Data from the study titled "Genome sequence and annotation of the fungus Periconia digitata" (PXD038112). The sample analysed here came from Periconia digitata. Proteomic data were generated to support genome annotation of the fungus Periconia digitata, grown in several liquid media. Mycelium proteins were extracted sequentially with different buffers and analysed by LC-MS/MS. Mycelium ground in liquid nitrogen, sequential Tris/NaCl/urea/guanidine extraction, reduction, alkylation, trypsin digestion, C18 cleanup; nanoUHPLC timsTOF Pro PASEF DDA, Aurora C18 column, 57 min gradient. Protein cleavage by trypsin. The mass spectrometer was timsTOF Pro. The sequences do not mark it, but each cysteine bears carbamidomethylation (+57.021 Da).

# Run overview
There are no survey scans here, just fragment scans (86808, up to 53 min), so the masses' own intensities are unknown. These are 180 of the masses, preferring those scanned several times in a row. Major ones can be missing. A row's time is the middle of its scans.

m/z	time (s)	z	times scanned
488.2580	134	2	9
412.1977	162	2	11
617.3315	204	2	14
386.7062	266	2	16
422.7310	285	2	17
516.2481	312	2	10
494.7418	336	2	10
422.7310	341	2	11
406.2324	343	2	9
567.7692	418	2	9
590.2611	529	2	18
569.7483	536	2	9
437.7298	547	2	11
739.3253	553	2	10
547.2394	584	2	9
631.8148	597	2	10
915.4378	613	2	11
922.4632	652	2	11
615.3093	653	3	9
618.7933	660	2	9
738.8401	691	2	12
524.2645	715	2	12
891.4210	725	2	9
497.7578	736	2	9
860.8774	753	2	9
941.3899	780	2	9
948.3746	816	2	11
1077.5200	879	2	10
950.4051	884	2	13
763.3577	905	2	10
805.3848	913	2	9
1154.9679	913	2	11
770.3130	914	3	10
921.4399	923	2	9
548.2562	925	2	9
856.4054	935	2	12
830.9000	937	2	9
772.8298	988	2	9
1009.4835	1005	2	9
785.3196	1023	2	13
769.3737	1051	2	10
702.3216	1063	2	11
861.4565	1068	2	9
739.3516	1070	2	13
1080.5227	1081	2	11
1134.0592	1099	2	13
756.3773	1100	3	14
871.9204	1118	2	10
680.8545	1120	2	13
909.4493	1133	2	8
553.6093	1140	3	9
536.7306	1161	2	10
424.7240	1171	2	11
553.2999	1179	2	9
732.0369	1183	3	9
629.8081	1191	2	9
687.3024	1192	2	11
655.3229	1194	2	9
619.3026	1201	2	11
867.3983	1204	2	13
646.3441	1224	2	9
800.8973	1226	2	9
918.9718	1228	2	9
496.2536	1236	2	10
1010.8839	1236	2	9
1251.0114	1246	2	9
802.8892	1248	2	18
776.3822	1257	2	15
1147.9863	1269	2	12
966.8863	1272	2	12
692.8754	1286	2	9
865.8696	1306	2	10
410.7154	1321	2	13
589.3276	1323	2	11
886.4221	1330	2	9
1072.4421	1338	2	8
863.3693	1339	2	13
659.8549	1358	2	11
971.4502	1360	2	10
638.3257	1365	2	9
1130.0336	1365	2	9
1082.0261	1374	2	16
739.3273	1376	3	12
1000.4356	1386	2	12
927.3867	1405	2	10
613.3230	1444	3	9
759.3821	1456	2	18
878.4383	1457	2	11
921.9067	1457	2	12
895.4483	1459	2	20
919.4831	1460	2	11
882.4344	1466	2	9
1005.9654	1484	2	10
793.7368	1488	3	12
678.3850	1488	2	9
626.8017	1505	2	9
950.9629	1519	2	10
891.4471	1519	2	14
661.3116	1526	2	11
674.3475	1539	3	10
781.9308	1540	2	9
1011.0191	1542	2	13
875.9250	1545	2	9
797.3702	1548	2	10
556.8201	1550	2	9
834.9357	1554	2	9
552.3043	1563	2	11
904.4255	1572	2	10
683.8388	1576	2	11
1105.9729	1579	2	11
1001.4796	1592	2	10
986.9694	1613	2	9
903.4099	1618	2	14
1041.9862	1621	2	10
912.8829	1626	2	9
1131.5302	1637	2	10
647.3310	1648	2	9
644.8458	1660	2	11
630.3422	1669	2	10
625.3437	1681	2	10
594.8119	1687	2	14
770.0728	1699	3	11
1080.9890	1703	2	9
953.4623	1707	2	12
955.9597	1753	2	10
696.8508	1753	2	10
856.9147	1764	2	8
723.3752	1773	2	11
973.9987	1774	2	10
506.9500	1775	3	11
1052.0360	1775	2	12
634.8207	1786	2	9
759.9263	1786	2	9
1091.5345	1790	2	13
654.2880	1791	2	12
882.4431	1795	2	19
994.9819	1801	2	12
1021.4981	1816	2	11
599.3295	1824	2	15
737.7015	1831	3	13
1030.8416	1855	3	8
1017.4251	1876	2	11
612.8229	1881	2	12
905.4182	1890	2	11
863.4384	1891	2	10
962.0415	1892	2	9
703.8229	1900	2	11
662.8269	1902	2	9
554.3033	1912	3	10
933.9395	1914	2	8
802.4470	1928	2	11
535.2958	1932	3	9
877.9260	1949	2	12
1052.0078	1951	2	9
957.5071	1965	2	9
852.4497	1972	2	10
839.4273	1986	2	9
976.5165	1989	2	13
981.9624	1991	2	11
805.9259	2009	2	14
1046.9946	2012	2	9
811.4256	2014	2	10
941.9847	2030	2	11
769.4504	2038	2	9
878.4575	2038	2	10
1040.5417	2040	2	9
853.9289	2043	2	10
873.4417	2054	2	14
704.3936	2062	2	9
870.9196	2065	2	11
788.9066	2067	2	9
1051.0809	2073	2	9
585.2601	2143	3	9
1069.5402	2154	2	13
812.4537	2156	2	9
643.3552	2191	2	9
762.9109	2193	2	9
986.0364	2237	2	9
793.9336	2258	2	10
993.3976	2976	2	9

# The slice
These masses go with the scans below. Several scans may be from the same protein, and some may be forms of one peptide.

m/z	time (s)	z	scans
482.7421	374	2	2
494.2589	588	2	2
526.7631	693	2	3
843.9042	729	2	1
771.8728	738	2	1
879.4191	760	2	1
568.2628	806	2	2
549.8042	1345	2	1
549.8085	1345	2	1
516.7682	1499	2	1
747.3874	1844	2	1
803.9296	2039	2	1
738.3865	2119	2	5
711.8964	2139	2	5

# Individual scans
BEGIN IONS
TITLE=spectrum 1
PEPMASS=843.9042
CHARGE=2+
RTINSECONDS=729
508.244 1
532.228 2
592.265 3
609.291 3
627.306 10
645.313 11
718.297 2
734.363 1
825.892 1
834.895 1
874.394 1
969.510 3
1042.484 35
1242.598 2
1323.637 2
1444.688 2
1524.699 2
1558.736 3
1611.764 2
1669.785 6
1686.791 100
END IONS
First choice: GAGGTTSIPARPAGEGSGSG (very likely, 90%)
Protein: Proteasome subunit beta (PDIGIT_LOCUS2489, A0A9W4XQY2)
Ion assignments:
718.297	y9
874.394	y10
1042.484	y12
1242.598	y14
1444.688	y16
1558.736	y18
532.228	b7
645.313	b8
969.510	b11
1323.637	b15
734.363	b17++
1611.764	b19
627.306	b8-H2O
834.895	parent-H2O++
1686.791	parent

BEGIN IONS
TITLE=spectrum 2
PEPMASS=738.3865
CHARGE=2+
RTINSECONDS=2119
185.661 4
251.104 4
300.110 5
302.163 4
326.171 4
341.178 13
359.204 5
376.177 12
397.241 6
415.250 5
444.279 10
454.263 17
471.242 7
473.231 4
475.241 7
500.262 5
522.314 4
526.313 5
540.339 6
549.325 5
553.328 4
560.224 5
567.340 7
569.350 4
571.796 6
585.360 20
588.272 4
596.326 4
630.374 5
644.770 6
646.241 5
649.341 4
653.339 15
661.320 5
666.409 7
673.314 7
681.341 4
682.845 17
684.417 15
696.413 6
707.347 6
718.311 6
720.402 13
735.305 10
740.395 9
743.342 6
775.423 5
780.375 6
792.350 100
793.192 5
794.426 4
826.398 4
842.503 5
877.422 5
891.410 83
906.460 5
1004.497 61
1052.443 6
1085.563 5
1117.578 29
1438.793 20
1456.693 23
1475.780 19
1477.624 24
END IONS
First choice: GISTLIVGFDPNDK (near certain, 99%)
Protein: Proteasome subunit beta (PDIGIT_LOCUS2489, A0A9W4XQY2)
Ion assignments:
376.177	y3
473.231	y4
588.272	y5
792.350	y7
891.410	y8
1004.497	y9
1117.578	y10
653.339	y12++
585.360	b6
684.417	b7
718.311	y6-NH3
341.178	b4-H2O
454.263	b5-H2O
567.340	b6-H2O
666.409	b7-H2O
415.250	int(ISTL)

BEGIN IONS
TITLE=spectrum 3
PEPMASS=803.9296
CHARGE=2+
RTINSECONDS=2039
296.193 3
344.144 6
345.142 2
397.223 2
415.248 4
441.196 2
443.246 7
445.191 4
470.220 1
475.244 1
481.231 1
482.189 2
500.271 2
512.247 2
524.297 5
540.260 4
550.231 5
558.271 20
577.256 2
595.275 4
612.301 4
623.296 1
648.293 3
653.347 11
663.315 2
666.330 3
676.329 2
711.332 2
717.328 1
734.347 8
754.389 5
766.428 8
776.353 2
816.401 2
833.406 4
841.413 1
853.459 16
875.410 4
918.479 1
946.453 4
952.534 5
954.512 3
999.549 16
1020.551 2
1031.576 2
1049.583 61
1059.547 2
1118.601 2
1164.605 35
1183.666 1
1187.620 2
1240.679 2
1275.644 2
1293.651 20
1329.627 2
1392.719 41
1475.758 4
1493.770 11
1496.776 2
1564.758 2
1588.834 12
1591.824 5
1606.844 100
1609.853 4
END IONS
First choice: LTVEDPVSIEYITK (near certain, 99%)
Protein: Proteasome subunit beta (PDIGIT_LOCUS2489, A0A9W4XQY2)
Ion assignments:
524.297	y4
653.347	y5
766.428	y6
853.459	y7
952.534	y8
1049.583	y9
1164.605	y10
1293.651	y11
1392.719	y12
1493.770	y13
443.246	b4
558.271	b5
754.389	b7
841.413	b8
954.512	b9
1031.576	y9-H2O
1275.644	y11-H2O
1475.758	y13-H2O
296.193	b3-H2O
540.260	b5-H2O
1606.844	parent
344.144	int(VED)
441.196	int(VEDP)
445.191	int(TVED)
Probably co-isolated: VDAQYAQVALSNCGL [z=2] - b5 577.256, b6 648.293, y7 734.347, b7 776.353, b9 946.453, b10 1059.547

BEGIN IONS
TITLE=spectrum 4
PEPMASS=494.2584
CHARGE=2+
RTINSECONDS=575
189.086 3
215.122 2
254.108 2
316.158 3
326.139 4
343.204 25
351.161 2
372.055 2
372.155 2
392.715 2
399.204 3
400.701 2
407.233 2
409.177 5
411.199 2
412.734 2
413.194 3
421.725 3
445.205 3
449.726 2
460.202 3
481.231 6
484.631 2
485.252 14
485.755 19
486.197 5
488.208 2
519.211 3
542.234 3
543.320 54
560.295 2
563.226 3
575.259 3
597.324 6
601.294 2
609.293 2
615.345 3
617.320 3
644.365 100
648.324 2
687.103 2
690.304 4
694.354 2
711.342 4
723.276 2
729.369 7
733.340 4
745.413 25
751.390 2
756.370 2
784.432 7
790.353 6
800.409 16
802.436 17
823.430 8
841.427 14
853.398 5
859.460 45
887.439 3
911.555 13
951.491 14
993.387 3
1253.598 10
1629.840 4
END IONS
Relative to scan 1, this peptide measures about 699.29 Da lighter. Shifted by that mass: that scan's y14 to 543.320 (y5 here), y16 to 745.413 (y7 here), y18 to 859.460 (y9 here).
First choice: GAGGTTSIPAR (near certain, 99%)
Protein: Proteasome subunit beta (PDIGIT_LOCUS2489, A0A9W4XQY2)
Ion assignments:
343.204	y3
543.320	y5
644.365	y6
745.413	y7
802.436	y8
859.460	y9
445.205	b6
784.432	y8-H2O
392.715	y8-H2O++
421.725	y9-NH3++
326.139	b5-H2O
485.252	parent-H2O++
485.755	parent-NH3++
189.086	int(TS)

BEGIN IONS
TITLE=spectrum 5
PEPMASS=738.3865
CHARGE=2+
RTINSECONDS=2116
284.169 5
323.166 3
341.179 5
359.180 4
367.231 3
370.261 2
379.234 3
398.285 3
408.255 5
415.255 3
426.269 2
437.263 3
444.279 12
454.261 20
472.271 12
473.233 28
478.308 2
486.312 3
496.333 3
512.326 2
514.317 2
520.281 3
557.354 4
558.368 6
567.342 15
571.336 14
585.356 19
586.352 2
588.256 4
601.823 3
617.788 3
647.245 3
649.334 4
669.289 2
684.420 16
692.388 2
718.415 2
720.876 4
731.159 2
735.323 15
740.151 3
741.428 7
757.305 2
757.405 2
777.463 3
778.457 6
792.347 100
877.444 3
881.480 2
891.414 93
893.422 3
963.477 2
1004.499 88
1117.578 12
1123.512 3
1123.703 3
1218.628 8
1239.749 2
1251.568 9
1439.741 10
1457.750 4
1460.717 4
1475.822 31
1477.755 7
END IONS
The same precursor as scan 2 and at about the same time. Shared peaks include that scan's b6, b7, y4, y7, y8, y9 and y10.
First choice: GISTLIVGFDPNDK (near certain, 99%)
Protein: Proteasome subunit beta (PDIGIT_LOCUS2489, A0A9W4XQY2)
Ion assignments:
473.233	y4
588.256	y5
735.323	y6
792.347	y7
891.414	y8
1004.499	y9
1117.578	y10
1218.628	y11
472.271	b5
585.356	b6
684.420	b7
341.179	b4-H2O
454.261	b5-H2O
567.342	b6-H2O
444.279	a5
415.255	int(ISTL)

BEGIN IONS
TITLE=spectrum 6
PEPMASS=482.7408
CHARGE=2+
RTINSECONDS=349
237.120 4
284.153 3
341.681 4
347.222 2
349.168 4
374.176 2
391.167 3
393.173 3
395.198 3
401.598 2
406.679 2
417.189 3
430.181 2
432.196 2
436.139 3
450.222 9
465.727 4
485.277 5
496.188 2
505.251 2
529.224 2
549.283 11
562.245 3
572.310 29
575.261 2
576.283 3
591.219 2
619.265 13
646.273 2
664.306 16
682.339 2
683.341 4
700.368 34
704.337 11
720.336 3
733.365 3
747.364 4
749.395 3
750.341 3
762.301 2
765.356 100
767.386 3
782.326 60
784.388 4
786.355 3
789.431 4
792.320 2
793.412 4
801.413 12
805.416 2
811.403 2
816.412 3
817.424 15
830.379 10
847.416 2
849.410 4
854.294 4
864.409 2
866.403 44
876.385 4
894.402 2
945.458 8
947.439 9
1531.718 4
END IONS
First choice: YTQSGGVRP (near certain, 99%)
Protein: Proteasome subunit beta (PDIGIT_LOCUS2489, A0A9W4XQY2)
Ion assignments:
485.277	y5
572.310	y6
700.368	y7
801.413	y8
393.173	b3
849.410	b8
683.341	y7-NH3
341.681	y7-H2O++
784.388	y8-NH3
237.120	a2

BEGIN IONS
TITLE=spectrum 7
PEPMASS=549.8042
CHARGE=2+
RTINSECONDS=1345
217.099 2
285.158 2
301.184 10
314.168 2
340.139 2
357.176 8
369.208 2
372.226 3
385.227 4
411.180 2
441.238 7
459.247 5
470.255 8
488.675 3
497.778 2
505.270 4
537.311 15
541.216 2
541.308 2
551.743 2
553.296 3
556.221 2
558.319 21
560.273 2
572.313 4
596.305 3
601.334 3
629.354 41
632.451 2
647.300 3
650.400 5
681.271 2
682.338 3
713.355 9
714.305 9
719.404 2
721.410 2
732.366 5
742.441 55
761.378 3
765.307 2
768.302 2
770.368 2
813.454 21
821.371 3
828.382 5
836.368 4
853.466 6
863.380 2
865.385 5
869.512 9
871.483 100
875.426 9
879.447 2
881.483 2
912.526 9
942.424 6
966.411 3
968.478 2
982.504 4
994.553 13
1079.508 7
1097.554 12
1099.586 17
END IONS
First choice: NIEIAVSAPGK (near certain, 99%)
Protein: Proteasome subunit beta (PDIGIT_LOCUS2489, A0A9W4XQY2)
Ion assignments:
301.184	y3
372.226	y4
459.247	y5
558.319	y6
629.354	y7
742.441	y8
871.483	y9
357.176	b3
470.255	b4
541.308	b5
441.238	y5-H2O
853.466	y9-H2O
314.168	int(EIA)

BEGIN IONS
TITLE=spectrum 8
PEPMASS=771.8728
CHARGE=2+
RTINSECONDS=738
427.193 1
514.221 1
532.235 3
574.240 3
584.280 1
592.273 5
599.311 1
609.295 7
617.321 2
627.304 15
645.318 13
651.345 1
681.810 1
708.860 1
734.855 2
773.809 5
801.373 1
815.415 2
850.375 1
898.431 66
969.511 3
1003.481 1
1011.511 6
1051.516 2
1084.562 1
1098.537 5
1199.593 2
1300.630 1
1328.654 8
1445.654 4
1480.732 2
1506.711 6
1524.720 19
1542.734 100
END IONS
Against scan 1, this peptide measures about 144.06 Da lighter. Recurring here: that scan's b7, b8 and b11. Moved by the same mass: scan 1's y9 to 574.240 (y7 here), y12 to 898.431 (y10 here), y14 to 1098.537 (y12 here), y16 to 1300.630 (y14 here).
First choice: GAGGTTSIPARPAGEGSG (very likely, 90%)
Protein: Proteasome subunit beta (PDIGIT_LOCUS2489, A0A9W4XQY2)
Ion assignments:
574.240	y7
801.373	y9
898.431	y10
1011.511	y11
1098.537	y12
1199.593	y13
1300.630	y14
532.235	b7
645.318	b8
969.511	b11
734.855	y17-NH3++
427.193	b6-H2O
514.221	b7-H2O
627.304	b8-H2O
617.321	a8
1542.734	parent

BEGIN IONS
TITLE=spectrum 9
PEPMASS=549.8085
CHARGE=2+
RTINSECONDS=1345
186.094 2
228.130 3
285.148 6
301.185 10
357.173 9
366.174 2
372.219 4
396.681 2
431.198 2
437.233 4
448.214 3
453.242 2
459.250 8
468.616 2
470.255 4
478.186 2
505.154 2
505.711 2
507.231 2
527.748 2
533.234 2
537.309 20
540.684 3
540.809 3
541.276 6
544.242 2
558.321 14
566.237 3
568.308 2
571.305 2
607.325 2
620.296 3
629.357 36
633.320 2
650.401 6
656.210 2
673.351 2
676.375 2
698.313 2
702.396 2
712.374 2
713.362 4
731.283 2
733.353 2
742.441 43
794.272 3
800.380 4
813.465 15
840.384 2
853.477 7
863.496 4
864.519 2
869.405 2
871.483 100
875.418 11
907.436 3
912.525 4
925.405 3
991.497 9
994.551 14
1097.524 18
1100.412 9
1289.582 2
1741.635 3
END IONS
The same precursor as scan 7 and at about the same time. Recurring here: that scan's b4, y3, y4, y5, y6, y7, y8 and y9.
First choice: NIEIAVSAPGK (near certain, 99%)
Protein: Proteasome subunit beta (PDIGIT_LOCUS2489, A0A9W4XQY2)
Ion assignments:
301.185	y3
372.219	y4
459.250	y5
558.321	y6
629.357	y7
742.441	y8
871.483	y9
228.130	b2
357.173	b3
470.255	b4
853.477	y9-H2O
540.809	parent-H2O++

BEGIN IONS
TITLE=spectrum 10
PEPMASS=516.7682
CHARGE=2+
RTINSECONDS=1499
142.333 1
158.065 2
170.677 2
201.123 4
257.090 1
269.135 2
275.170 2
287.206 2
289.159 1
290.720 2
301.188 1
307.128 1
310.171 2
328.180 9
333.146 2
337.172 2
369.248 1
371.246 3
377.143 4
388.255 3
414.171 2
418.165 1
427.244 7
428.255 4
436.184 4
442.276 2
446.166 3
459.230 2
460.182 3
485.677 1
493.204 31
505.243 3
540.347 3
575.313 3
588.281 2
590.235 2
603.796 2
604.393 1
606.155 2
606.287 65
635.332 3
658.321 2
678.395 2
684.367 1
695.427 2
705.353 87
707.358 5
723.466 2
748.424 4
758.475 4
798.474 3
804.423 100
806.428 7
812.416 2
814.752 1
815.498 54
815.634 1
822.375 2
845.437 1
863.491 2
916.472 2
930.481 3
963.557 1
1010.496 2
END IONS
First choice: DIVVLGCEK (near certain, 99%)
Protein: Proteasome subunit beta (PDIGIT_LOCUS2489, A0A9W4XQY2)
Ion assignments:
436.184	y3
493.204	y4
606.287	y5
705.353	y6
804.423	y7
588.281	y5-H2O
310.171	b3-H2O
201.123	a2
369.248	int(VVLG)
460.182	int(LGCE)

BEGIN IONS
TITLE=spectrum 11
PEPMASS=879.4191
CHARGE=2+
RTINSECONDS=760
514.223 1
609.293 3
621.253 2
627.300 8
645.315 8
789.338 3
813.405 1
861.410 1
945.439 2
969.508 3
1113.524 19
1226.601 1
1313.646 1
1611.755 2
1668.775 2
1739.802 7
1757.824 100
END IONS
Compared with scan 1, this peptide measures about 71.03 Da heavier. Recurring here: scan 1's b8, b11 and b19. Moved by the same mass: that scan's y9 to 789.338 (y10 here), y10 to 945.439 (y11 here), y12 to 1113.524 (y13 here), y14 to 1313.646 (y15 here).
First choice: GAGGTTSIPARPAGEGSGSGA (very likely, 90%)
Protein: Proteasome subunit beta (PDIGIT_LOCUS2489, A0A9W4XQY2)
Ion assignments:
621.253	y8
789.338	y10
945.439	y11
1113.524	y13
1226.601	y14
1313.646	y15
645.315	b8
813.405	b10
969.508	b11
1611.755	b19
1668.775	b20
514.223	b7-H2O
627.300	b8-H2O
1757.824	parent

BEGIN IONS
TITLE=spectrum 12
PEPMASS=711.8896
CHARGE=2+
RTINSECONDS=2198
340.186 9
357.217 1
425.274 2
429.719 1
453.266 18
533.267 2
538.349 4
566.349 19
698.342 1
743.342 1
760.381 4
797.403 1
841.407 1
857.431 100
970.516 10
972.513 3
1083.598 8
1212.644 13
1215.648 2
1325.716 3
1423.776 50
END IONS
First choice: PLELLPVEDIER (near certain, 99%)
Protein: Proteasome subunit beta (PDIGIT_LOCUS2489, A0A9W4XQY2)
Ion assignments:
760.381	y6
857.431	y7
970.516	y8
1083.598	y9
1212.644	y10
1325.716	y11
340.186	b3
453.266	b4
566.349	b5
743.342	y6-NH3
425.274	a4

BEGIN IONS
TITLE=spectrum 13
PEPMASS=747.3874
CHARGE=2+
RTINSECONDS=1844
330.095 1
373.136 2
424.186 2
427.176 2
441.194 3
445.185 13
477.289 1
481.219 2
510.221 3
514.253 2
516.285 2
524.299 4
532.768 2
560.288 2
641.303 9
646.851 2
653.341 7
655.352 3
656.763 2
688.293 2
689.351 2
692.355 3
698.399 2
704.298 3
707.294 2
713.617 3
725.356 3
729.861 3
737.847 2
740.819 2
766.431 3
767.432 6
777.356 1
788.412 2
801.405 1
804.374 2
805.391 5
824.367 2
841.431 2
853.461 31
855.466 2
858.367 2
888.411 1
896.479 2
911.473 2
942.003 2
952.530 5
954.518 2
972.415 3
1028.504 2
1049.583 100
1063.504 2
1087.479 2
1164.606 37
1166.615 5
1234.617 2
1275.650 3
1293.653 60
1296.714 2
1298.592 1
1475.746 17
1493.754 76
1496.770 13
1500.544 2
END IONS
Against scan 3, the neutral mass is about 113.08 Da lighter. Shared peaks include scan 3's y4, y5, y6, y7, y8, y9, y10 and y11. Shifted by that mass: scan 3's b5 to 445.185 (b4 here), b7 to 641.303 (b6 here), b9 to 841.431 (b8 here).
First choice: TVEDPVSIEYITK (near certain, 99%)
Protein: Proteasome subunit beta (PDIGIT_LOCUS2489, A0A9W4XQY2)
Ion assignments:
524.299	y4
653.341	y5
766.431	y6
853.461	y7
952.530	y8
1049.583	y9
1164.606	y10
1293.653	y11
445.185	b4
641.303	b6
841.431	b8
516.285	y9-H2O++
1275.650	y11-H2O
427.176	b4-H2O
1493.754	parent
441.194	int(VEDP)
689.351	int(PVSIEY)

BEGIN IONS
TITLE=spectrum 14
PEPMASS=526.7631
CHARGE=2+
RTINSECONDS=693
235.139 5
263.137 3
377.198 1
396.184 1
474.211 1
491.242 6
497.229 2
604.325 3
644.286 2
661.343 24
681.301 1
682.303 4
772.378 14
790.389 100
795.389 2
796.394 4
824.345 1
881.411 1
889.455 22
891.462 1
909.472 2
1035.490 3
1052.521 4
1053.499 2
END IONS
First choice: YVEGINTEK (near certain, 99%)
Protein: Proteasome subunit beta (PDIGIT_LOCUS2489, A0A9W4XQY2)
Ion assignments:
377.198	y3
491.242	y4
604.325	y5
661.343	y6
790.389	y7
889.455	y8
263.137	b2
474.211	y4-NH3
772.378	y7-H2O
235.139	a2
1052.521	parent

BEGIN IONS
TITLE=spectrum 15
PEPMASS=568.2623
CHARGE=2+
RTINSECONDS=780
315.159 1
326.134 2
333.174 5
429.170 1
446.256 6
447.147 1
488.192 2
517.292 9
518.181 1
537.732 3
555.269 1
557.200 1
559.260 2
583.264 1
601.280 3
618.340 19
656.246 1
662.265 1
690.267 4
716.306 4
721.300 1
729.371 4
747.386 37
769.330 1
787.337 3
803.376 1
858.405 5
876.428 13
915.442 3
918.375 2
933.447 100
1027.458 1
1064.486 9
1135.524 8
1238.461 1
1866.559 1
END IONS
First choice: no confident match

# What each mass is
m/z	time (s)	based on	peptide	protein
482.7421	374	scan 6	YTQSGGVRP	Proteasome subunit beta (A0A9W4XQY2)
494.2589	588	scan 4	GAGGTTSIPAR	Proteasome subunit beta (A0A9W4XQY2)
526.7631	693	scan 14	YVEGINTEK	Proteasome subunit beta (A0A9W4XQY2)
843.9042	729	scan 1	GAGGTTSIPARPAGEGSGSG	Proteasome subunit beta (A0A9W4XQY2)
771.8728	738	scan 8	GAGGTTSIPARPAGEGSG	Proteasome subunit beta (A0A9W4XQY2)
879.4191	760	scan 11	GAGGTTSIPARPAGEGSGSGA	Proteasome subunit beta (A0A9W4XQY2)
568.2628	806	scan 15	unassigned	-
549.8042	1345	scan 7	NIEIAVSAPGK	Proteasome subunit beta (A0A9W4XQY2)
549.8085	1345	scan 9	NIEIAVSAPGK	Proteasome subunit beta (A0A9W4XQY2)
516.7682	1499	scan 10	DIVVLGCEK	Proteasome subunit beta (A0A9W4XQY2)
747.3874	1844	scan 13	TVEDPVSIEYITK	Proteasome subunit beta (A0A9W4XQY2)
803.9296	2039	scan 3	LTVEDPVSIEYITK	Proteasome subunit beta (A0A9W4XQY2)
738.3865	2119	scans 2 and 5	GISTLIVGFDPNDK	Proteasome subunit beta (A0A9W4XQY2)
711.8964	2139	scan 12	PLELLPVEDIER	Proteasome subunit beta (A0A9W4XQY2)

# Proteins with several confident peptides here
- Scans 1, 2, 3, 4, 5, 6, 7, 8, 9, 10, 11, 12, 13 and 14: 12 peptides of Proteasome subunit beta (PDIGIT_LOCUS2489, A0A9W4XQY2). These scans cover residues 43-51, 101-114, 123-131, 133-146, 209-240 and 252-272 of its 272 residues.